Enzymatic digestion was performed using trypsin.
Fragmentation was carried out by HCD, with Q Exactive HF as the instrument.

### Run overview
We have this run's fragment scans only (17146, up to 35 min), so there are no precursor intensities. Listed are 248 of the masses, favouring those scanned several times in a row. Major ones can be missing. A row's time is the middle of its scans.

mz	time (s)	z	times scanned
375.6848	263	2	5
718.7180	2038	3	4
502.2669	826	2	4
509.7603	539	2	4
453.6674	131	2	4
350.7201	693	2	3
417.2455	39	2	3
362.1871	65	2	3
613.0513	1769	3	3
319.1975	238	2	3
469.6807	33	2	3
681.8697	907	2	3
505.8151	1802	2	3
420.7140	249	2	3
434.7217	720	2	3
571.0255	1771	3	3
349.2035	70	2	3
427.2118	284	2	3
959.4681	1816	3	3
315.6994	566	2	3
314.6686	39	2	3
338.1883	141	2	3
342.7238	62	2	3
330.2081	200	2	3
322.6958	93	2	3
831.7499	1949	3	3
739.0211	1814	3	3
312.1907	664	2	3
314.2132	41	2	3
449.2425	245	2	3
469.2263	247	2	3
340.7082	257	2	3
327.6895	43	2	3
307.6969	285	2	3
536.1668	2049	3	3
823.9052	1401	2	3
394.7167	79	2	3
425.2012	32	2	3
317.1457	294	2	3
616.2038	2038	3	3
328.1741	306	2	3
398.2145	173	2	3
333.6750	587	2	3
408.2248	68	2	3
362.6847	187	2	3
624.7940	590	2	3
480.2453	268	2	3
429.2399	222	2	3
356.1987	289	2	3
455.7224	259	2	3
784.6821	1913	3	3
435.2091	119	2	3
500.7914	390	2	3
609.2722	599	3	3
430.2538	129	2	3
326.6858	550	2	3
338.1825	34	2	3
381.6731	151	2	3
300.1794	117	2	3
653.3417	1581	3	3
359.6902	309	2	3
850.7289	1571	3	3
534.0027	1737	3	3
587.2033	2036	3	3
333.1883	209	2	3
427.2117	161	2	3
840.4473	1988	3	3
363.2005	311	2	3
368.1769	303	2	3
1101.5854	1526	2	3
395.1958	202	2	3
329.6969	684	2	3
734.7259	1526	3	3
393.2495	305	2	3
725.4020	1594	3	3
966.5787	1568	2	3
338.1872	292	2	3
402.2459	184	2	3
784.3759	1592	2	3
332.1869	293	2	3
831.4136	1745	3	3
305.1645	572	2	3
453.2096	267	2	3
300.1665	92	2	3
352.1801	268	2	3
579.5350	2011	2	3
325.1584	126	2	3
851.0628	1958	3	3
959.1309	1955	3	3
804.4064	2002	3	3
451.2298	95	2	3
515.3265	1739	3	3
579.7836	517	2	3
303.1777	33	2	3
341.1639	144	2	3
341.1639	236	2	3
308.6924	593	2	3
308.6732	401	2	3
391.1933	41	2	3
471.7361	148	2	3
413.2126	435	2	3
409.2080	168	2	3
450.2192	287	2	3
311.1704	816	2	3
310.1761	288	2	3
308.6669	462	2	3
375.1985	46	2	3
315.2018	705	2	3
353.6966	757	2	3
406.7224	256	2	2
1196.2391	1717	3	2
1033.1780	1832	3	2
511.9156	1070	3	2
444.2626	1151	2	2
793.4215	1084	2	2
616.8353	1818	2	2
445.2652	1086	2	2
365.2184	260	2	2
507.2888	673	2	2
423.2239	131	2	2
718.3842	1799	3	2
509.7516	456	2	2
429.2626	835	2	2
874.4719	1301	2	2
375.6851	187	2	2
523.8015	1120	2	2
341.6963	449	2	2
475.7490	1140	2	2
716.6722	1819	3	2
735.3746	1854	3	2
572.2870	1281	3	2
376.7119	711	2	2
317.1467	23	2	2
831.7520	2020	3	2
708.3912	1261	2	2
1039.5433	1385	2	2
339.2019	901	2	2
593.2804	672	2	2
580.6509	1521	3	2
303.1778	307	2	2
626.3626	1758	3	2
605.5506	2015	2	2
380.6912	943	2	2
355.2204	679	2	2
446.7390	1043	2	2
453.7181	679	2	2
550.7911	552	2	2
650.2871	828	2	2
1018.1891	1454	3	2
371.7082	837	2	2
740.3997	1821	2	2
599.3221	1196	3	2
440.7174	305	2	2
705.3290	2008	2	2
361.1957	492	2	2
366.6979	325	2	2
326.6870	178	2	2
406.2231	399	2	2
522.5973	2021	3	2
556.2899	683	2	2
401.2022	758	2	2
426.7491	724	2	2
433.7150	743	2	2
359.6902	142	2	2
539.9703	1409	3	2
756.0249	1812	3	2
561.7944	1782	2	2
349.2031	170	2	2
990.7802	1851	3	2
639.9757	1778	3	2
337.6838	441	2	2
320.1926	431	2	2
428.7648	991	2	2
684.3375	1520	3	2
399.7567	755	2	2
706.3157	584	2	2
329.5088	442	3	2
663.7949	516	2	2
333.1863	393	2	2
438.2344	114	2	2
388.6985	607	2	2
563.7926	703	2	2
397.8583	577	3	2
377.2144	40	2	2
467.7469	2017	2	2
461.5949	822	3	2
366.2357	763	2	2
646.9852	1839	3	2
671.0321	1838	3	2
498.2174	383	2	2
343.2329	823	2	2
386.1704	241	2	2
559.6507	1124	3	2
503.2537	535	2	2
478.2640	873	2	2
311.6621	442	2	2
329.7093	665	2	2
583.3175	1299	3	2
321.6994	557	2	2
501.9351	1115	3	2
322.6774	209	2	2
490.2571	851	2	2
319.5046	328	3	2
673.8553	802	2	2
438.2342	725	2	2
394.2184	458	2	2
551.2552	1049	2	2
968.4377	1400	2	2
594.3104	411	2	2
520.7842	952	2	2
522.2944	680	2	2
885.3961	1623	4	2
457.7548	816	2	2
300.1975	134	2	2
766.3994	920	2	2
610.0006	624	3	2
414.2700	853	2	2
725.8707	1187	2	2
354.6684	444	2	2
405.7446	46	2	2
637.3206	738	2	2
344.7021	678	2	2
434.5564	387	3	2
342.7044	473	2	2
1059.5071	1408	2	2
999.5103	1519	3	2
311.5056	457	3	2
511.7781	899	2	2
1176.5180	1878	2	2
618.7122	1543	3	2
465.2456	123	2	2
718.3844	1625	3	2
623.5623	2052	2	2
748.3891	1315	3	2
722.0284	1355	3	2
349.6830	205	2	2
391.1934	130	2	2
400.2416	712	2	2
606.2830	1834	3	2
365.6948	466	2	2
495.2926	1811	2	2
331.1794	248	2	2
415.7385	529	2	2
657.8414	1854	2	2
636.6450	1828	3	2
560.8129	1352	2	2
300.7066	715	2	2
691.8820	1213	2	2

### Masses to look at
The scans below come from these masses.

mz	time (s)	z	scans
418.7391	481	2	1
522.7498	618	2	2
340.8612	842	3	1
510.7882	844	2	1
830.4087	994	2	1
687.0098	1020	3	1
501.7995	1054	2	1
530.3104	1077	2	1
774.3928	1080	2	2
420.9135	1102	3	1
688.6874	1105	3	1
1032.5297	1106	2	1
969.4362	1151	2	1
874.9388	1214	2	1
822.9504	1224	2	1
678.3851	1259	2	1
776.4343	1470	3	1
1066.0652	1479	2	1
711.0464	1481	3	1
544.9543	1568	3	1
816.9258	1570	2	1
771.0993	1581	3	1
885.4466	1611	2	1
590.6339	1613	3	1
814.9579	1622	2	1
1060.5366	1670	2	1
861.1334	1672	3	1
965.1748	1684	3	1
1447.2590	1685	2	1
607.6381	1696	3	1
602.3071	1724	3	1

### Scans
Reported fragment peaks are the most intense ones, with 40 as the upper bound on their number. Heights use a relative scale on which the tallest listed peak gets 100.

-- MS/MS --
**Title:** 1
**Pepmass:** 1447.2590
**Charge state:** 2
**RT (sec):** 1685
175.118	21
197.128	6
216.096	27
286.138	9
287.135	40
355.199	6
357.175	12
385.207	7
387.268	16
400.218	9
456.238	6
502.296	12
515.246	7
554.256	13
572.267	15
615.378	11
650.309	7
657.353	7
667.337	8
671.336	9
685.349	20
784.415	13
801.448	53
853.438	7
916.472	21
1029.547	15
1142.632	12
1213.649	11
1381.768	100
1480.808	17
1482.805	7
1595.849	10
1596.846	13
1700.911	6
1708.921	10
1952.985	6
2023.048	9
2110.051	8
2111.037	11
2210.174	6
Putative peptide: SQAIDGLVSANEIDVPAALIDGEIDVLR
Confidence: firm
Fragment annotation: 175.118 -> y1; 197.128 -> int(VP); 216.096 -> b2; 286.138 -> int(IDG); 287.135 -> b3; 357.175 -> int(NEI); 385.207 -> int(DGLV); 387.268 -> y3; 400.218 -> b4; 502.296 -> y4; 515.246 -> b5; 554.256 -> b6-H2O; 572.267 -> b6; 615.378 -> y5; 657.353 -> a7; 667.337 -> b7-H2O; 685.349 -> b7; 784.415 -> b8; 801.448 -> y7; 853.438 -> b9-H2O; 916.472 -> y8; 1029.547 -> y9; 1142.632 -> y10; 1381.768 -> y13; 1480.808 -> y14; 1595.849 -> y15; 1596.846 -> y15 isotope; 1708.921 -> y16; 2023.048 -> y19

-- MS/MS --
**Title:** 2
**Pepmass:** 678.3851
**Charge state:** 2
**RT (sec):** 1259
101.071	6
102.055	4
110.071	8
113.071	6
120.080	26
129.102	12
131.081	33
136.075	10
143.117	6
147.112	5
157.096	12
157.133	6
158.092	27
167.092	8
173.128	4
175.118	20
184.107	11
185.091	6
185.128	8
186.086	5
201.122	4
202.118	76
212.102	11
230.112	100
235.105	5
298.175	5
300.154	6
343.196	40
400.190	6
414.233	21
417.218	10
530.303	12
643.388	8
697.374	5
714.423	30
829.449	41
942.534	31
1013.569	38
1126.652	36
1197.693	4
Putative peptide: [Carbamidomethyl]-TALAIDAIINQR
Confidence: good
Fragment annotation: 101.071 -> imm. Q; 131.081 -> a1; 157.133 -> int(AL-CO); 158.092 -> y1-NH3; 175.118 -> y1; 185.128 -> int(AL); 202.118 -> a2; 212.102 -> b2-H2O; 230.112 -> b2; 300.154 -> int(AID); 343.196 -> b3; 400.190 -> y3-NH3; 414.233 -> b4; 417.218 -> y3; 530.303 -> y4; 643.388 -> y5; 714.423 -> y6; 829.449 -> y7; 942.534 -> y8; 1013.569 -> y9; 1126.652 -> y10; 1197.693 -> y11

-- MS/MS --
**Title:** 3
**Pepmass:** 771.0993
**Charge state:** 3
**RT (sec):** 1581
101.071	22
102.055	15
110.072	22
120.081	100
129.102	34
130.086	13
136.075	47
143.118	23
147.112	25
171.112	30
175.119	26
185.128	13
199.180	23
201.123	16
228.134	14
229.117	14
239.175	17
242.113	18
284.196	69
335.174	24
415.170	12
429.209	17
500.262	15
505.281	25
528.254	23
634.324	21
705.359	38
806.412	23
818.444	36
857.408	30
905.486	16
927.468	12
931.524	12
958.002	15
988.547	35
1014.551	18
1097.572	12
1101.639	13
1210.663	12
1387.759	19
Putative peptide: LGIIGYGHIGTQLGILAEGLGMK
Confidence: firm
Fragment annotation: 101.071 -> imm. Q; 102.055 -> imm. E; 110.072 -> imm. H; 129.102 -> y1-H2O; 130.086 -> y1-NH3; 136.075 -> imm. Y; 143.118 -> a2; 147.112 -> y1; 171.112 -> b2; 185.128 -> int(LA); 228.134 -> int(GLG); 284.196 -> b3; 335.174 -> y3; 415.170 -> int(GYGH); 505.281 -> y5; 634.324 -> y6; 705.359 -> y7; 818.444 -> y8; 931.524 -> y9; 958.002 -> y19 2+; 988.547 -> y10; 1014.551 -> y20 2+; 1101.639 -> y11; 1210.663 -> b12; 1387.759 -> y14

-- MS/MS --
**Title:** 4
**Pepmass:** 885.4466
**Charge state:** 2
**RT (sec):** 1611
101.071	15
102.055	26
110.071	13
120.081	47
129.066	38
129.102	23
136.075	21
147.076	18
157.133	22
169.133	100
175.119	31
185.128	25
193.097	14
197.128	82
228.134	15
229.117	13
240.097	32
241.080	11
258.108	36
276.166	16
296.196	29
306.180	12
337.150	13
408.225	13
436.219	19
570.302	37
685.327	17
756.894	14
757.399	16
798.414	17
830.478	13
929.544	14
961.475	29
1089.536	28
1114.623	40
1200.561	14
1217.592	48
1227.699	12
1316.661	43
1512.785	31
Putative peptide: EQPVVQQYLDFFTR
Confidence: firm
Fragment annotation: 101.071 -> imm. Q; 102.055 -> a1; 120.081 -> imm. F; 136.075 -> imm. Y; 169.133 -> int(PV-CO); 175.119 -> y1; 197.128 -> int(PV); 228.134 -> int(VQ); 229.117 -> int(LD); 240.097 -> b2-H2O; 241.080 -> b2-NH3; 258.108 -> b2; 276.166 -> y2; 296.196 -> int(PVV); 337.150 -> b3-H2O; 436.219 -> b4-H2O; 570.302 -> y4; 685.327 -> y5; 756.894 -> y12 2+; 757.399 -> y12 2+ isotope; 798.414 -> y6; 961.475 -> y7; 1089.536 -> y8; 1200.561 -> y9-NH3; 1217.592 -> y9; 1316.661 -> y10; 1512.785 -> y12

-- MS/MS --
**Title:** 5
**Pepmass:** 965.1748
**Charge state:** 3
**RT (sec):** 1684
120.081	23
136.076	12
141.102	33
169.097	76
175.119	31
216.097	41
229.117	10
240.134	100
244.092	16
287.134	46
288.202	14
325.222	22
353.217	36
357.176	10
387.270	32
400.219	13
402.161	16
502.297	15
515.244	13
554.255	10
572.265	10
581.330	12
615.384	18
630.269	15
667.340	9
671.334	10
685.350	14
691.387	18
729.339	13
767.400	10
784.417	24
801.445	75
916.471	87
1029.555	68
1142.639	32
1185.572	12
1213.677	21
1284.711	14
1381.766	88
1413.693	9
Same neutral mass as scan 1, at another charge and at about the same time. The peaks in common include that scan's y3, y4, y5, y7, y8, y9, y10 and y13.
Putative peptide: SQAIDGLVSANEIDVPAALIDGEIDVLR
Confidence: firm
Fragment annotation: 141.102 -> int(PA-CO); 169.097 -> int(PA); 175.119 -> y1; 216.097 -> b2; 229.117 -> int(ID); 240.134 -> int(PAA); 244.092 -> int(NE); 287.134 -> b3; 288.202 -> y2; 353.217 -> int(PAAL); 357.176 -> int(NEI); 387.270 -> y3; 400.219 -> b4; 402.161 -> int(SANE); 502.297 -> y4; 515.244 -> b5; 554.255 -> b6-H2O; 572.265 -> b6; 581.330 -> int(PAALID); 615.384 -> y5; 667.340 -> b7-H2O; 685.350 -> b7; 691.387 -> y13 2+; 784.417 -> b8; 801.445 -> y7; 916.471 -> y8; 1029.555 -> y9; 1142.639 -> y10; 1185.572 -> b12; 1213.677 -> y11; 1284.711 -> y12; 1381.766 -> y13; 1413.693 -> b14

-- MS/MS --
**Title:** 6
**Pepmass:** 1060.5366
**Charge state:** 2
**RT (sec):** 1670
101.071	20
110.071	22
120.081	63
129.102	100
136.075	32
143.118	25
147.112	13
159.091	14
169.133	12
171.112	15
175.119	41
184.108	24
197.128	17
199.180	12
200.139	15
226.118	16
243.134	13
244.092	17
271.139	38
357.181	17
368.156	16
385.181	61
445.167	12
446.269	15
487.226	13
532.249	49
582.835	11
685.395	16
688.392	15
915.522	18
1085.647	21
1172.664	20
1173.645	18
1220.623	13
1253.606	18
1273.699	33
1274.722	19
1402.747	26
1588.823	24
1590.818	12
Putative peptide: [Carbamidomethyl]-VNNFWETSGLNILETVAR
Confidence: fair
Fragment annotation: 120.081 -> imm. F; 129.102 -> a1; 143.118 -> int(GL-CO); 159.091 -> imm. W; 171.112 -> int(GL); 175.119 -> y1; 243.134 -> int(LE); 271.139 -> b2; 368.156 -> b3-NH3; 385.181 -> b3; 446.269 -> y4; 532.249 -> b4; 688.392 -> y6; 915.522 -> y8; 1172.664 -> y11; 1273.699 -> y12; 1402.747 -> y13; 1588.823 -> y14

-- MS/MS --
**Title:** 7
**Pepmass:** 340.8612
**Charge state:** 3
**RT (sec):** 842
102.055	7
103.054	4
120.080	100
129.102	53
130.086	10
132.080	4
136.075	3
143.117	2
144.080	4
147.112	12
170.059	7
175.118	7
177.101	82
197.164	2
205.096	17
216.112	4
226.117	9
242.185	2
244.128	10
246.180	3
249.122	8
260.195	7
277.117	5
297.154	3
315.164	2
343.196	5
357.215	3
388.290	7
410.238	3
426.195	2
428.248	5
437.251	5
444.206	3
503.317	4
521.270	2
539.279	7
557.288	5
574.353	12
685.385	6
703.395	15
Putative peptide: IGFEADKLK
Confidence: firm
Fragment annotation: 102.055 -> imm. E; 120.080 -> imm. F; 129.102 -> y1-H2O; 130.086 -> y1-NH3; 143.117 -> a2; 147.112 -> y1; 242.185 -> y2-H2O; 260.195 -> y2; 315.164 -> int(ADK); 343.196 -> y6-H2O 2+; 357.215 -> int(DKL); 388.290 -> y3; 428.248 -> int(ADKL); 444.206 -> int(EADK); 503.317 -> y4; 574.353 -> y5; 685.385 -> y6-H2O; 703.395 -> y6

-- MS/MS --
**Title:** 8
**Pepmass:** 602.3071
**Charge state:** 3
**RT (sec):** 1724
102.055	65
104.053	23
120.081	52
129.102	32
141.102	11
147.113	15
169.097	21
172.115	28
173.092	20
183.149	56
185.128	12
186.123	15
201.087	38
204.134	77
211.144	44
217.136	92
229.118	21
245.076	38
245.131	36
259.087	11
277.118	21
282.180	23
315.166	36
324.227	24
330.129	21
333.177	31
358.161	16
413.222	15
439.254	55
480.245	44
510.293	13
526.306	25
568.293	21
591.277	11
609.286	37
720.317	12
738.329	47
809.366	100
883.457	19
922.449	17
Putative peptide: MIAPILDEIAEEFEGK
Confidence: firm
Fragment annotation: 102.055 -> imm. E; 104.053 -> imm. M; 120.081 -> imm. F; 129.102 -> y1-H2O; 141.102 -> int(AP-CO); 147.113 -> y1; 169.097 -> int(AP); 173.092 -> int(AE-CO); 183.149 -> int(PI-CO); 185.128 -> int(IA); 186.123 -> y2-H2O; 201.087 -> int(AE); 204.134 -> y2; 211.144 -> int(PI); 217.136 -> a2; 229.118 -> int(LD); 245.076 -> int(DE); 245.131 -> b2; 277.118 -> int(EF); 282.180 -> int(IAP); 315.166 -> y3-H2O; 324.227 -> int(PIL); 330.129 -> int(AEE); 333.177 -> y3; 358.161 -> int(LDE); 413.222 -> b4; 439.254 -> int(PILD); 480.245 -> y4; 526.306 -> b5; 568.293 -> int(PILDE); 591.277 -> y5-H2O; 609.286 -> y5; 720.317 -> y6-H2O; 738.329 -> y6; 809.366 -> y7; 883.457 -> b8; 922.449 -> y8

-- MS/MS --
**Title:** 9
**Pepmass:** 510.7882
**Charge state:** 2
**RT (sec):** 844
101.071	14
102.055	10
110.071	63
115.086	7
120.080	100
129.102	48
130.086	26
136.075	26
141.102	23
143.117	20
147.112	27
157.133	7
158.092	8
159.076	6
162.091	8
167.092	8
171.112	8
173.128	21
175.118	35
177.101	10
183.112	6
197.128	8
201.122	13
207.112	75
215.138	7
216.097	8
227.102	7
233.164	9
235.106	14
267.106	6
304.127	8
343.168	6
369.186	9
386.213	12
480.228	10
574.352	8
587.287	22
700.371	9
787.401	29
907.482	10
Putative peptide: IGFEADKLK
Confidence: firm
Fragment annotation: 102.055 -> imm. E; 120.080 -> imm. F; 129.102 -> y1-H2O; 130.086 -> y1-NH3; 143.117 -> a2; 147.112 -> y1; 171.112 -> b2; 574.352 -> y5; 907.482 -> y8

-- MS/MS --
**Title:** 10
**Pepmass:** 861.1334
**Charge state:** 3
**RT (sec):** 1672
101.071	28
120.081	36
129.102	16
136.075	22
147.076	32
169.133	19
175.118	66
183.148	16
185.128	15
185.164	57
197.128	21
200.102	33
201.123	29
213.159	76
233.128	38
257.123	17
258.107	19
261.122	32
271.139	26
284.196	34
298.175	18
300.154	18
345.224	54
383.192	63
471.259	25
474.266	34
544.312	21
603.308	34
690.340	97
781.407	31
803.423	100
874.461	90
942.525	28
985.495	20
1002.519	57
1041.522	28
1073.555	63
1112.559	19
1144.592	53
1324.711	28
Putative peptide: VIAPYPLSTPVADIAAQALSEEGIR
Confidence: firm
Fragment annotation: 101.071 -> imm. Q; 136.075 -> imm. Y; 169.133 -> int(PV-CO); 175.118 -> y1; 185.128 -> int(IA); 185.164 -> a2; 197.128 -> int(PV); 200.102 -> int(AQ); 201.123 -> int(LS); 213.159 -> b2; 233.128 -> int(PY-CO); 261.122 -> int(PY); 271.139 -> int(AAQ); 284.196 -> b3; 298.175 -> int(PLS); 300.154 -> int(ADI); 345.224 -> y3; 383.192 -> int(PVAD); 471.259 -> int(PYPL); 474.266 -> y4; 544.312 -> b5; 603.308 -> y5; 690.340 -> y6; 803.423 -> y7; 874.461 -> y8; 942.525 -> b9; 985.495 -> y9-NH3; 1002.519 -> y9; 1073.555 -> y10; 1144.592 -> y11; 1324.711 -> b13

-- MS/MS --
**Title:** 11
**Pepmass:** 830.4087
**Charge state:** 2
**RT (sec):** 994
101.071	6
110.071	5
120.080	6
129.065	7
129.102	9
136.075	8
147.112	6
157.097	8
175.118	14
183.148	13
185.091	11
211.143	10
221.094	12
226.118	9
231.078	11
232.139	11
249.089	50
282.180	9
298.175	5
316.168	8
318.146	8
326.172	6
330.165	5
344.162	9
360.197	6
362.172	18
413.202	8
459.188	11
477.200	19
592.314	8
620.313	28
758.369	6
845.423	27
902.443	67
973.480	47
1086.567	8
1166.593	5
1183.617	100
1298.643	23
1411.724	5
Putative peptide: M[Oxidation]TIDPLAGPQPYQGR
Confidence: firm
Fragment annotation: 101.071 -> imm. Q; 129.065 -> int(AG); 136.075 -> imm. Y; 175.118 -> y1; 183.148 -> int(PL-CO); 185.091 -> b2-CH4SO; 211.143 -> int(PL); 221.094 -> a2; 226.118 -> int(PQ); 231.078 -> b2-H2O; 232.139 -> y2; 249.089 -> b2; 282.180 -> int(PLA); 298.175 -> b3-CH4SO; 326.172 -> int(IDP); 330.165 -> int(TID); 344.162 -> b3-H2O; 360.197 -> y3; 362.172 -> b3; 413.202 -> b4-CH4SO; 459.188 -> b4-H2O; 477.200 -> b4; 592.314 -> y11 2+; 620.313 -> y5; 758.369 -> b7; 845.423 -> y7; 902.443 -> y8; 973.480 -> y9; 1086.567 -> y10; 1166.593 -> y11-NH3; 1183.617 -> y11; 1298.643 -> y12; 1411.724 -> y13

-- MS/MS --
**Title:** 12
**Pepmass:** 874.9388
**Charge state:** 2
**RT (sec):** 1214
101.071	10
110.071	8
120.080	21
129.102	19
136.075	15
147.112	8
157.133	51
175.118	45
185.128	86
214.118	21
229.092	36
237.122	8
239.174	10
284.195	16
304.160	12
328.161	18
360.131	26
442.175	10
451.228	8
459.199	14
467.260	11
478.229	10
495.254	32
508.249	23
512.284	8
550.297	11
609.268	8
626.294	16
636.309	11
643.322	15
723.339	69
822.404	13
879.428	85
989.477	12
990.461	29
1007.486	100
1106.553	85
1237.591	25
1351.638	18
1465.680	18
Putative peptide: ALVNNMVQGVSQGFER
Confidence: firm
Fragment annotation: 101.071 -> imm. Q; 120.080 -> imm. F; 157.133 -> a2; 175.118 -> y1; 185.128 -> b2; 214.118 -> int(VN); 229.092 -> int(NN); 284.195 -> b3; 304.160 -> y2; 328.161 -> int(VNN); 360.131 -> int(NNM); 451.228 -> y3; 459.199 -> int(VNNM); 495.254 -> b5-NH3; 508.249 -> y4; 512.284 -> b5; 626.294 -> b6-NH3; 636.309 -> y5; 643.322 -> b6; 723.339 -> y6; 822.404 -> y7; 879.428 -> y8; 989.477 -> y9-H2O; 990.461 -> y9-NH3; 1007.486 -> y9; 1106.553 -> y10; 1237.591 -> y11; 1351.638 -> y12; 1465.680 -> y13

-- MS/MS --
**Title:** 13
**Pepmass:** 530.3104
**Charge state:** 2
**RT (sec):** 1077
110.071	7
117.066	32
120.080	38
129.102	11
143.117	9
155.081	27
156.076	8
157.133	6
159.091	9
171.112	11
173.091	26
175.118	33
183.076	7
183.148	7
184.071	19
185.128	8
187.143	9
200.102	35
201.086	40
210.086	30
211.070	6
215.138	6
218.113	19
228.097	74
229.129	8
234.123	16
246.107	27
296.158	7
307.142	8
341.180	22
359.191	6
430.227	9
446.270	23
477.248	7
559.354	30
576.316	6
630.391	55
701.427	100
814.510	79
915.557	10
Putative peptide: [Carbamidomethyl]-STLAALSLAR
Confidence: good
Fragment annotation: 117.066 -> a1; 157.133 -> int(LA-CO); 175.118 -> y1; 185.128 -> int(LA); 187.143 -> int(TL-CO); 215.138 -> int(TL); 218.113 -> a2; 228.097 -> b2-H2O; 229.129 -> y2-NH3; 246.107 -> b2; 341.180 -> b3-H2O; 359.191 -> b3; 430.227 -> b4; 446.270 -> y4; 559.354 -> y5; 630.391 -> y6; 701.427 -> y7; 814.510 -> y8; 915.557 -> y9

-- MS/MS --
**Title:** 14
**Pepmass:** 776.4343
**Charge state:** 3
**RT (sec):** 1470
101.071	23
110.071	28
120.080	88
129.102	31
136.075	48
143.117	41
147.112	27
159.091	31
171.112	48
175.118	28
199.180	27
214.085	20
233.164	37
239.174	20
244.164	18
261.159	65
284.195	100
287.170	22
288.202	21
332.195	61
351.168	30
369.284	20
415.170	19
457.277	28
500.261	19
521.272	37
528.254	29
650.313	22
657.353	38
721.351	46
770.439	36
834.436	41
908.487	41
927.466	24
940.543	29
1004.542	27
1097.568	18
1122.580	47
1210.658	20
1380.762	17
Relative to scan 3, this peptide measures about 16.01 Da heavier. Shared peaks include scan 3's b2, b3, b12 and y1. Shifted by that mass: scan 3's y7 to 721.351, y8 to 834.436, y10 to 1004.542.
Putative peptide: LGIIGYGHIGTQLGILAEGLGM[Oxidation]K
Confidence: good
Fragment annotation: 101.071 -> imm. Q; 110.071 -> imm. H; 129.102 -> y1-H2O; 136.075 -> imm. Y; 143.117 -> a2; 147.112 -> y1; 171.112 -> b2; 284.195 -> b3; 287.170 -> y3-CH4SO; 351.168 -> y3; 415.170 -> int(GYGH); 457.277 -> y5-CH4SO; 521.272 -> y5; 650.313 -> y6; 657.353 -> y7-CH4SO; 721.351 -> y7; 770.439 -> y8-CH4SO; 834.436 -> y8; 940.543 -> y10-CH4SO; 1004.542 -> y10; 1210.658 -> b12; 1380.762 -> b14

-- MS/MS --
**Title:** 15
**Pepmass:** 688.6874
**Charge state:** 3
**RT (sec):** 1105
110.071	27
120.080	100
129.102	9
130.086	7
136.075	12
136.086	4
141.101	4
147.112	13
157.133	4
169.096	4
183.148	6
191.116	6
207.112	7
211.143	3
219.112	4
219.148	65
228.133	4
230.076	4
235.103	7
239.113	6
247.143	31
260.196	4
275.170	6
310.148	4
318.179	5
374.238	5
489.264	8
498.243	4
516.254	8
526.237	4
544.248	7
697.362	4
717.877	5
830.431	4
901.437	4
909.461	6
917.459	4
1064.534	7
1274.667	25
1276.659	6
Putative peptide: VFAYATHPIFSGNAVDNIK
Confidence: firm
Fragment annotation: 110.071 -> imm. H; 120.080 -> imm. F; 129.102 -> y1-H2O; 130.086 -> y1-NH3; 136.075 -> imm. Y; 147.112 -> y1; 183.148 -> int(PI-CO); 191.116 -> int(FA-CO); 211.143 -> int(PI); 219.112 -> int(FA); 219.148 -> a2; 228.133 -> int(NI); 230.076 -> int(DN); 239.113 -> int(TH); 247.143 -> b2; 260.196 -> y2; 310.148 -> int(ATH); 318.179 -> b3; 374.238 -> y3; 489.264 -> y4; 697.362 -> y13-H2O 2+; 830.431 -> y8; 909.461 -> y17 2+; 917.459 -> y9; 1064.534 -> y10; 1274.667 -> y12

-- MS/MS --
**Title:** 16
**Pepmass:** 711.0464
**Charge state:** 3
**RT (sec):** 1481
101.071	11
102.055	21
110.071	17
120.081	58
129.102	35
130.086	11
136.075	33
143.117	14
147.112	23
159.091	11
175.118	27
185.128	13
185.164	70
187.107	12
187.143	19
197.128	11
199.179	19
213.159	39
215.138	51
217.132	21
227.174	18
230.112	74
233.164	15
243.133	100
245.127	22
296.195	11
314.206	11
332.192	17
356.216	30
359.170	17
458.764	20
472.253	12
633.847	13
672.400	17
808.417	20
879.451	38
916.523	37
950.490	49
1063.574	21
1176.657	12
Putative peptide: LVTLLNDDETTPFNLIGQK
Confidence: good
Fragment annotation: 101.071 -> imm. Q; 102.055 -> imm. E; 120.081 -> imm. F; 129.102 -> y1-H2O; 130.086 -> y1-NH3; 147.112 -> y1; 185.164 -> a2; 213.159 -> b2; 296.195 -> b3-H2O; 314.206 -> b3; 332.192 -> y3; 359.170 -> int(PFN); 458.764 -> y8 2+; 472.253 -> int(PFNL); 672.400 -> y6; 916.523 -> y8

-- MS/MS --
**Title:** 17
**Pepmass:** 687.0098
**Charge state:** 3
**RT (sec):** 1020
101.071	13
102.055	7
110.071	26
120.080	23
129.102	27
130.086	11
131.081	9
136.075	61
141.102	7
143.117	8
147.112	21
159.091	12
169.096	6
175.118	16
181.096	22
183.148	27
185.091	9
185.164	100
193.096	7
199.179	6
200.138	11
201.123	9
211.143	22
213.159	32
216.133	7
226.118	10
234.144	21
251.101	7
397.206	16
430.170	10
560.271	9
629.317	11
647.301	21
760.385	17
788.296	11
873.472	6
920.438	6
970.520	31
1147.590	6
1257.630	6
Putative peptide: LVEYHQM[Oxidation]TAPLISYYSK
Confidence: firm
Fragment annotation: 101.071 -> imm. Q; 102.055 -> imm. E; 110.071 -> imm. H; 129.102 -> y1-H2O; 130.086 -> y1-NH3; 136.075 -> imm. Y; 141.102 -> int(AP-CO); 147.112 -> y1; 169.096 -> int(AP); 183.148 -> int(PL-CO); 185.164 -> a2; 201.123 -> int(IS); 211.143 -> int(PL); 213.159 -> b2; 216.133 -> y2-H2O; 234.144 -> y2; 251.101 -> int(SY); 397.206 -> y3; 430.170 -> int(EYH); 560.271 -> y4; 647.301 -> y5; 760.385 -> y6; 873.472 -> y7; 970.520 -> y8

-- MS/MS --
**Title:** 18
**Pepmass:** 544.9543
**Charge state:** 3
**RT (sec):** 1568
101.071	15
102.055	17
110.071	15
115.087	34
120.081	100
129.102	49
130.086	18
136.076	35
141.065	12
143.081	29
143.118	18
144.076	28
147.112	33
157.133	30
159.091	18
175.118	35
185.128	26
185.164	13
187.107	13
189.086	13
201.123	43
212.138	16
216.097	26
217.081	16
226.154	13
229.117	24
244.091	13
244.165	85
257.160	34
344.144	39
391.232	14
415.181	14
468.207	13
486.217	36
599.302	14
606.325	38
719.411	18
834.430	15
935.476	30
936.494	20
Putative peptide: AAIDDIVTDITNFPK
Confidence: firm
Fragment annotation: 115.087 -> a2; 120.081 -> imm. F; 129.102 -> y1-H2O; 130.086 -> y1-NH3; 143.081 -> b2; 147.112 -> y1; 157.133 -> int(AI-CO); 185.128 -> int(AI); 189.086 -> int(TD-CO); 201.123 -> int(VT); 216.097 -> int(TN); 217.081 -> int(TD); 226.154 -> y2-H2O; 229.117 -> int(ID); 244.165 -> y2; 344.144 -> int(IDD); 391.232 -> y3; 415.181 -> int(AIDD); 468.207 -> b5-H2O; 486.217 -> b5; 599.302 -> b6; 606.325 -> y5; 719.411 -> y6; 834.430 -> y7; 935.476 -> y8

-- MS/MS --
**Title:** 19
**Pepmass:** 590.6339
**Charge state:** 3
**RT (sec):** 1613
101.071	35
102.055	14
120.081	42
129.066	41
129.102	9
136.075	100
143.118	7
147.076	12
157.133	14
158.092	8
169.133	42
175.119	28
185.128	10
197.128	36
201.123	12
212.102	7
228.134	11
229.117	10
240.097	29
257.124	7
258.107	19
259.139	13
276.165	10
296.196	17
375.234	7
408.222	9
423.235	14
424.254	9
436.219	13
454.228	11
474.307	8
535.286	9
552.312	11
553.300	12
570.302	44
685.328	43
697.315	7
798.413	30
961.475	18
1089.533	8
Same neutral mass as scan 4, at another charge and at about the same time. Shared peaks include scan 4's b2, y1, y2, y4, y5, y6, y7 and y8.
Putative peptide: EQPVVQQYLDFFTR
Confidence: firm
Fragment annotation: 101.071 -> imm. Q; 102.055 -> a1; 120.081 -> imm. F; 136.075 -> imm. Y; 158.092 -> y1-NH3; 169.133 -> int(PV-CO); 175.119 -> y1; 197.128 -> int(PV); 201.123 -> int(LD-CO); 228.134 -> int(VQ); 229.117 -> int(LD); 240.097 -> b2-H2O; 257.124 -> int(QQ); 258.107 -> b2; 259.139 -> y2-NH3; 276.165 -> y2; 296.196 -> int(PVV); 423.235 -> y3; 424.254 -> int(QPVV); 436.219 -> b4-H2O; 454.228 -> b4; 535.286 -> b5-H2O; 552.312 -> int(PVVQQ); 553.300 -> b5; 570.302 -> y4; 685.328 -> y5; 798.413 -> y6; 961.475 -> y7; 1089.533 -> y8

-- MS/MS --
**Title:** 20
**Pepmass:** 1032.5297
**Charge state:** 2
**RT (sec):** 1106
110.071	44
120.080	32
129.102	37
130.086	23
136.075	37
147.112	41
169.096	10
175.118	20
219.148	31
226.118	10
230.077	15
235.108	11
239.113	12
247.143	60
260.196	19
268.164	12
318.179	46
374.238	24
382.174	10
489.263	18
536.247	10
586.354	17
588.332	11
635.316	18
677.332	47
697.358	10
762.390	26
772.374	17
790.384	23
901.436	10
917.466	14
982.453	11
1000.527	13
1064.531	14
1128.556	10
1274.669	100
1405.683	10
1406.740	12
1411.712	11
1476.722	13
The same neutral mass as scan 15, in a different charge state and at about the same time. The peaks in common include scan 15's b3, y1, y2, y3, y4, y9, y10 and y12.
Putative peptide: VFAYATHPIFSGNAVDNIK
Confidence: firm
Fragment annotation: 110.071 -> imm. H; 120.080 -> imm. F; 129.102 -> y1-H2O; 130.086 -> y1-NH3; 136.075 -> imm. Y; 147.112 -> y1; 219.148 -> a2; 230.077 -> int(DN); 235.108 -> int(AY); 239.113 -> int(TH); 247.143 -> b2; 260.196 -> y2; 318.179 -> b3; 374.238 -> y3; 382.174 -> int(FAY); 489.263 -> y4; 588.332 -> y5; 635.316 -> b6-H2O; 697.358 -> y13-H2O 2+; 762.390 -> a7; 772.374 -> b7-H2O; 790.384 -> b7; 917.466 -> y9; 1000.527 -> b9; 1064.531 -> y10; 1274.669 -> y12; 1405.683 -> b13; 1476.722 -> b14

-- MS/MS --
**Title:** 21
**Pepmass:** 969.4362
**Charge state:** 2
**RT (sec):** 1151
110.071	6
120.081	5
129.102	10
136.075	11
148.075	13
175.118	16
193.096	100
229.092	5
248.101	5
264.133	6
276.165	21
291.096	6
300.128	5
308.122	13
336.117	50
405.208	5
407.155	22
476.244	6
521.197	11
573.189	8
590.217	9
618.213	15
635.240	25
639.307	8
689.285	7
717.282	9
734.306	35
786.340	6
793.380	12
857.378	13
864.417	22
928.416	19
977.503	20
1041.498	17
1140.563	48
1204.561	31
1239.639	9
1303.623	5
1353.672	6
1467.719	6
Putative peptide: [Carbamidomethyl]-YDANNVYLAAM[Oxidation]YAETR
Confidence: fair
Fragment annotation: 136.075 -> imm. Y; 175.118 -> y1; 193.096 -> a1; 229.092 -> int(NN); 276.165 -> y2; 300.128 -> int(ANN); 308.122 -> a2; 336.117 -> b2; 405.208 -> y3; 407.155 -> b3; 476.244 -> y4; 521.197 -> b4; 618.213 -> b5-NH3; 635.240 -> b5; 639.307 -> y5; 717.282 -> b6-NH3; 734.306 -> b6; 786.340 -> y6; 793.380 -> y7-CH4SO; 857.378 -> y7; 864.417 -> y8-CH4SO; 928.416 -> y8; 977.503 -> y9-CH4SO; 1041.498 -> y9; 1140.563 -> y10-CH4SO; 1204.561 -> y10; 1239.639 -> y11-CH4SO; 1303.623 -> y11; 1353.672 -> y12-CH4SO; 1467.719 -> y13-CH4SO

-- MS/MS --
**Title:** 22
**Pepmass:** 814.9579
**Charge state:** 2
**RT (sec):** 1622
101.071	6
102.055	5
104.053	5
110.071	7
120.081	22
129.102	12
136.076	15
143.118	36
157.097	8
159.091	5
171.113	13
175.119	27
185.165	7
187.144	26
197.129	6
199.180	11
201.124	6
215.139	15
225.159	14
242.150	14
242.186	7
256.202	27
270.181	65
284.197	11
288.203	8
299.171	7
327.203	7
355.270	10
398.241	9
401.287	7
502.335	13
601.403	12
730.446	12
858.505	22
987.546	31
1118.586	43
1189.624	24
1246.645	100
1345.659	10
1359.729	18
Putative peptide: VGIIGAMEQEVTLLR
Confidence: good
Fragment annotation: 101.071 -> imm. Q; 102.055 -> imm. E; 104.053 -> imm. M; 129.102 -> a2; 143.118 -> int(GI-CO); 157.097 -> b2; 171.113 -> int(GI); 175.119 -> y1; 187.144 -> int(TL-CO); 197.129 -> int(TL-H2O); 201.124 -> int(VT); 215.139 -> int(TL); 242.150 -> int(IGA); 242.186 -> a3; 270.181 -> b3; 284.197 -> int(GII); 288.203 -> y2; 401.287 -> y3; 502.335 -> y4; 601.403 -> y5; 730.446 -> y6; 858.505 -> y7; 987.546 -> y8; 1118.586 -> y9; 1189.624 -> y10; 1246.645 -> y11; 1359.729 -> y12

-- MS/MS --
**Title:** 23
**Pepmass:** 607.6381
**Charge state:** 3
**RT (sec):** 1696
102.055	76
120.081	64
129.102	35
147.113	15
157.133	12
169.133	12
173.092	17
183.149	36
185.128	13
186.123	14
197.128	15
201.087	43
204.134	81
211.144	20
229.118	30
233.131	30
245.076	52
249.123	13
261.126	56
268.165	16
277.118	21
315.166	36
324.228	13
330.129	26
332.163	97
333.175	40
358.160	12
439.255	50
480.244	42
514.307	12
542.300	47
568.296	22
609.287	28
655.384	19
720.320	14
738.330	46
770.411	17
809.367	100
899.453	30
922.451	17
Relative to scan 8, the neutral mass is about 15.99 Da heavier. Shared peaks include scan 8's y1, y2, y3, y4, y5, y6, y7 and y8. Shifted by that mass: scan 8's b2 to 261.126, b5 to 542.300, b8 to 899.453.
Putative peptide: M[Oxidation]IAPILDEIAEEFEGK
Confidence: firm
Fragment annotation: 102.055 -> imm. E; 120.081 -> imm. F; 129.102 -> y1-H2O; 147.113 -> y1; 157.133 -> int(IA-CO); 173.092 -> int(AE-CO); 183.149 -> int(PI-CO); 185.128 -> int(IA); 186.123 -> y2-H2O; 197.128 -> b2-CH4SO; 201.087 -> int(AE); 204.134 -> y2; 211.144 -> int(PI); 229.118 -> int(LD); 233.131 -> a2; 245.076 -> int(DE); 249.123 -> int(EF-CO); 261.126 -> b2; 268.165 -> b3-CH4SO; 277.118 -> int(EF); 315.166 -> y3-H2O; 324.228 -> int(PIL); 330.129 -> int(AEE); 332.163 -> b3; 333.175 -> y3; 358.160 -> int(LDE); 439.255 -> int(PILD); 480.244 -> y4; 514.307 -> a5; 542.300 -> b5; 568.296 -> int(PILDE); 609.287 -> y5; 655.384 -> b6; 720.320 -> y6-H2O; 738.330 -> y6; 770.411 -> b7; 809.367 -> y7; 899.453 -> b8; 922.451 -> y8

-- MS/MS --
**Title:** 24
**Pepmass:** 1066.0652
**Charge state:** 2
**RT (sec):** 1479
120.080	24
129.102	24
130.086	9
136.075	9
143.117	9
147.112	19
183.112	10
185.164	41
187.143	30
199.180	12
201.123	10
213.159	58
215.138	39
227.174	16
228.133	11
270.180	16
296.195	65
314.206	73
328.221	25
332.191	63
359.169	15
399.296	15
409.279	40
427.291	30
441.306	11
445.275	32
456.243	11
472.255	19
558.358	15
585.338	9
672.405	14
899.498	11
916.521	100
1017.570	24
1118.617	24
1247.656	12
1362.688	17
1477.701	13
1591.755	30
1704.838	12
Same neutral mass as scan 16, in a different charge state and at about the same time. Recurring here: scan 16's b2, b3, y1, y3, y6 and y8.
Putative peptide: LVTLLNDDETTPFNLIGQK
Confidence: firm
Fragment annotation: 120.080 -> imm. F; 129.102 -> y1-H2O; 130.086 -> y1-NH3; 147.112 -> y1; 183.112 -> int(VT-H2O); 185.164 -> a2; 187.143 -> int(TL-CO); 199.180 -> int(LL-CO); 201.123 -> int(VT); 213.159 -> b2; 215.138 -> int(TL); 227.174 -> int(LL); 228.133 -> int(LN); 296.195 -> b3-H2O; 314.206 -> b3; 328.221 -> int(TLL); 332.191 -> y3; 359.169 -> int(PFN); 399.296 -> a4; 409.279 -> b4-H2O; 427.291 -> b4; 445.275 -> y4; 456.243 -> int(LLND); 472.255 -> int(PFNL); 558.358 -> y5; 585.338 -> int(PFNLI); 672.405 -> y6; 899.498 -> y8-NH3; 916.521 -> y8; 1017.570 -> y9; 1118.617 -> y10; 1247.656 -> y11; 1362.688 -> y12; 1477.701 -> y13; 1591.755 -> y14; 1704.838 -> y15

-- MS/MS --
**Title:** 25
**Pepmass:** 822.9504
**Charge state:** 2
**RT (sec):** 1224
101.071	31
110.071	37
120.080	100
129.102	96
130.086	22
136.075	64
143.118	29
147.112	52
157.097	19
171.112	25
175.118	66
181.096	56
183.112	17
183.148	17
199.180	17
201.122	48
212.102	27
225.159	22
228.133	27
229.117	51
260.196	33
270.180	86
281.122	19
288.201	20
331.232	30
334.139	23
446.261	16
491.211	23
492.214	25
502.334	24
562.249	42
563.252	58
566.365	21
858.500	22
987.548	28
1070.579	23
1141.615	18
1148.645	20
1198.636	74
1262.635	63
Against scan 22, this peptide measures about 15.98 Da heavier. Recurring here: that scan's b2, b3, y1, y2, y4, y7 and y8. Moved by the same mass: that scan's y11 to 1262.635.
Putative peptide: VGIIGAM[Oxidation]EQEVTLLR
Confidence: firm
Fragment annotation: 101.071 -> imm. Q; 129.102 -> a2; 157.097 -> b2; 175.118 -> y1; 270.180 -> b3; 288.201 -> y2; 502.334 -> y4; 858.500 -> y7; 987.548 -> y8; 1070.579 -> y9-CH4SO; 1141.615 -> y10-CH4SO; 1198.636 -> y11-CH4SO; 1262.635 -> y11

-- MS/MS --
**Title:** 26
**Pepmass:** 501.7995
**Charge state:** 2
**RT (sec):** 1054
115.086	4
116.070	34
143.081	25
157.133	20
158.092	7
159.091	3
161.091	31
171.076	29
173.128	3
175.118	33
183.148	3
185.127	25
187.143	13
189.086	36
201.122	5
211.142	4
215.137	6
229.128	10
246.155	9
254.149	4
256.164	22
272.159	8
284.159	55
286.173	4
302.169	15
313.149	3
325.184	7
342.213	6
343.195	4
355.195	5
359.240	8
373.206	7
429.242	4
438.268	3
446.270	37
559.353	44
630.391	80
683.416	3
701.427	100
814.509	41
Against scan 13, this peptide measures about 57.02 Da lighter. The peaks in common include scan 13's y1, y4, y5, y6, y7 and y8. Moved by the same mass: that scan's b2 to 189.086, b3 to 302.169, b4 to 373.206.
Putative peptide: STLAALSLAR
Confidence: firm
Fragment annotation: 115.086 -> int(AA-CO); 143.081 -> int(AA); 157.133 -> int(LA-CO); 158.092 -> y1-NH3; 161.091 -> a2; 171.076 -> b2-H2O; 173.128 -> int(LS-CO); 175.118 -> y1; 185.127 -> int(LA); 187.143 -> int(TL-CO); 189.086 -> b2; 201.122 -> int(LS); 215.137 -> int(TL); 229.128 -> y2-NH3; 246.155 -> y2; 254.149 -> int(ALS-H2O); 256.164 -> int(LAA); 272.159 -> int(ALS); 284.159 -> b3-H2O; 286.173 -> int(TLA); 302.169 -> b3; 342.213 -> y3-NH3; 343.195 -> int(AALS); 355.195 -> b4-H2O; 359.240 -> y3; 373.206 -> b4; 429.242 -> y4-NH3; 446.270 -> y4; 559.353 -> y5; 630.391 -> y6; 683.416 -> y7-H2O; 701.427 -> y7; 814.509 -> y8

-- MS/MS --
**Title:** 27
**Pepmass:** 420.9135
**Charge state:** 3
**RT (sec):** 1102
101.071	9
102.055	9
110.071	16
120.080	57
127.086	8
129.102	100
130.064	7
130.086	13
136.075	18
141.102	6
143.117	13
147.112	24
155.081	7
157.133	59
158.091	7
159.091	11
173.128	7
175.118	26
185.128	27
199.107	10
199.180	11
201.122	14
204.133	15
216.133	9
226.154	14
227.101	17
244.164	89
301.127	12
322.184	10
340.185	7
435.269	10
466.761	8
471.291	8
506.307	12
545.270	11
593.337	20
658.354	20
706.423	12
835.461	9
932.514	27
Putative peptide: ISKPELSALFR
Confidence: firm
Fragment annotation: 102.055 -> imm. E; 120.080 -> imm. F; 158.091 -> y1-NH3; 173.128 -> a2; 175.118 -> y1; 201.122 -> b2; 322.184 -> y2; 340.185 -> int(PEL); 435.269 -> y3; 466.761 -> y8 2+; 506.307 -> y4; 593.337 -> y5; 706.423 -> y6; 835.461 -> y7; 932.514 -> y8

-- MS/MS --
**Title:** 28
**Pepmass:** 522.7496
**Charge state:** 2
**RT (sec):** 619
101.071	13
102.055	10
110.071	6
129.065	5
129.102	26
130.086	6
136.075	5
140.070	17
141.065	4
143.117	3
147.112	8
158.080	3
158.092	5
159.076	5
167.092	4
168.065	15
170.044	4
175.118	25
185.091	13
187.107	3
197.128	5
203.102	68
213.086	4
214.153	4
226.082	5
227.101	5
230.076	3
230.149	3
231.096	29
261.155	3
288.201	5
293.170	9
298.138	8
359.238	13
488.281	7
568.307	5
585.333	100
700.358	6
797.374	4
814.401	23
Putative peptide: TENDPEAIR
Confidence: firm
Fragment annotation: 102.055 -> imm. E; 158.092 -> y1-NH3; 175.118 -> y1; 203.102 -> a2; 213.086 -> b2-H2O; 227.101 -> int(PE); 230.076 -> int(ND); 231.096 -> b2; 288.201 -> y2; 293.170 -> y5 2+; 298.138 -> int(PEA); 359.238 -> y3; 488.281 -> y4; 568.307 -> y5-NH3; 585.333 -> y5; 700.358 -> y6; 797.374 -> y7-NH3; 814.401 -> y7

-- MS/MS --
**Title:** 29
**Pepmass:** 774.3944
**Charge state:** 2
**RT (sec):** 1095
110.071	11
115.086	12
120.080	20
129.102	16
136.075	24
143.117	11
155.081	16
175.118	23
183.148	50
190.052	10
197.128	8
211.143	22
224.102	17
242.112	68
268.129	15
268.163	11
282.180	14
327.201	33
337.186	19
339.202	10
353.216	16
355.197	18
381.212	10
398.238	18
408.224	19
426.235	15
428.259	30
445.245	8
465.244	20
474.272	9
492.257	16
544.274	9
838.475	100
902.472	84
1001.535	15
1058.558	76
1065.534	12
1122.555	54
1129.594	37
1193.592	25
Putative peptide: SGPLAGYPVVDM[Oxidation]GIR
Confidence: firm
Fragment annotation: 136.075 -> imm. Y; 155.081 -> int(GP); 175.118 -> y1; 183.148 -> int(PL-CO); 197.128 -> int(PV); 211.143 -> int(PL); 224.102 -> b3-H2O; 242.112 -> b3; 268.163 -> int(GPL); 282.180 -> int(PLA); 327.201 -> a4; 337.186 -> b4-H2O; 339.202 -> int(GPLA); 355.197 -> b4; 398.238 -> a5; 408.224 -> b5-H2O; 426.235 -> b5; 428.259 -> y4-CH4SO; 465.244 -> b6-H2O; 492.257 -> y4; 838.475 -> y8-CH4SO; 902.472 -> y8; 1001.535 -> y9-CH4SO; 1058.558 -> y10-CH4SO; 1065.534 -> y9; 1122.555 -> y10; 1129.594 -> y11-CH4SO; 1193.592 -> y11

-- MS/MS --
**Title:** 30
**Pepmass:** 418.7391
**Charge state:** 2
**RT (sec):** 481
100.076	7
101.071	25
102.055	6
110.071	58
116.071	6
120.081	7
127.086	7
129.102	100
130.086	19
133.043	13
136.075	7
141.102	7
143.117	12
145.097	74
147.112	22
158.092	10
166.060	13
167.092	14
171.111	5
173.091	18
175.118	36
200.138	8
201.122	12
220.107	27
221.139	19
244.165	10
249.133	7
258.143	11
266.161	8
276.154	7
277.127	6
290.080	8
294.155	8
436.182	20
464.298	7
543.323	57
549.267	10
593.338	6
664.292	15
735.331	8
Putative peptide: not identified

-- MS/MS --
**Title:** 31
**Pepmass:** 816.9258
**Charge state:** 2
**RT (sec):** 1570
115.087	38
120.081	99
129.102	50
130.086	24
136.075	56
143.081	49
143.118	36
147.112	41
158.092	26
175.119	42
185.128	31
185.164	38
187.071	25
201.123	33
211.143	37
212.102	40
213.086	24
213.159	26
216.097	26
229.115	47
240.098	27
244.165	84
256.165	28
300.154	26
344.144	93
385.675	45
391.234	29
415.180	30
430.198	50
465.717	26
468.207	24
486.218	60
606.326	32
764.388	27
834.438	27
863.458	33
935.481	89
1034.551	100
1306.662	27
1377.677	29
The same neutral mass as scan 18, at another charge and at about the same time. Shared peaks include scan 18's b2, b5, y1, y2, y3, y5, y7 and y8.
Putative peptide: AAIDDIVTDITNFPK
Confidence: firm
Fragment annotation: 115.087 -> a2; 120.081 -> imm. F; 129.102 -> y1-H2O; 130.086 -> y1-NH3; 143.081 -> b2; 147.112 -> y1; 185.128 -> int(AI); 185.164 -> int(IV-CO); 201.123 -> int(VT); 213.159 -> int(IV); 216.097 -> int(TN); 244.165 -> y2; 256.165 -> b3; 300.154 -> int(AID); 344.144 -> int(IDD); 391.234 -> y3; 415.180 -> int(AIDD); 468.207 -> b5-H2O; 486.218 -> b5; 606.326 -> y5; 834.438 -> y7; 935.481 -> y8; 1034.551 -> y9; 1377.677 -> y12

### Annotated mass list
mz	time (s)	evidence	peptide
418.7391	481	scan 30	not assigned
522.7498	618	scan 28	TENDPEAIR
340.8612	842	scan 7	IGFEADKLK
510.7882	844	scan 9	IGFEADKLK
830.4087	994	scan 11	M[Oxidation]TIDPLAGPQPYQGR
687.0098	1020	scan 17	LVEYHQM[Oxidation]TAPLISYYSK
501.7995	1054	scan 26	STLAALSLAR
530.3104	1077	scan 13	[Carbamidomethyl]-STLAALSLAR
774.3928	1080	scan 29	SGPLAGYPVVDM[Oxidation]GIR
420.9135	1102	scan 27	ISKPELSALFR
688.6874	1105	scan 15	VFAYATHPIFSGNAVDNIK
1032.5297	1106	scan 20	VFAYATHPIFSGNAVDNIK
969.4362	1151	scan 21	[Carbamidomethyl]-YDANNVYLAAM[Oxidation]YAETR (uncertain)
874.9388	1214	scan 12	ALVNNMVQGVSQGFER
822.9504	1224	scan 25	VGIIGAM[Oxidation]EQEVTLLR
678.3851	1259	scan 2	[Carbamidomethyl]-TALAIDAIINQR
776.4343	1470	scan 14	LGIIGYGHIGTQLGILAEGLGM[Oxidation]K
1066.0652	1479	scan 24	LVTLLNDDETTPFNLIGQK
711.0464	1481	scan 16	LVTLLNDDETTPFNLIGQK
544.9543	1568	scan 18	AAIDDIVTDITNFPK
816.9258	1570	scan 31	AAIDDIVTDITNFPK
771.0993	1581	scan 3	LGIIGYGHIGTQLGILAEGLGMK
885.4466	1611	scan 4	EQPVVQQYLDFFTR
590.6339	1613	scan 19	EQPVVQQYLDFFTR
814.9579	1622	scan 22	VGIIGAMEQEVTLLR
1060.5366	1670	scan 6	[Carbamidomethyl]-VNNFWETSGLNILETVAR (uncertain)
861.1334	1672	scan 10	VIAPYPLSTPVADIAAQALSEEGIR
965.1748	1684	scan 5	SQAIDGLVSANEIDVPAALIDGEIDVLR
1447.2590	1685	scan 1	SQAIDGLVSANEIDVPAALIDGEIDVLR
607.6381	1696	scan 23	M[Oxidation]IAPILDEIAEEFEGK
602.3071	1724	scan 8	MIAPILDEIAEEFEGK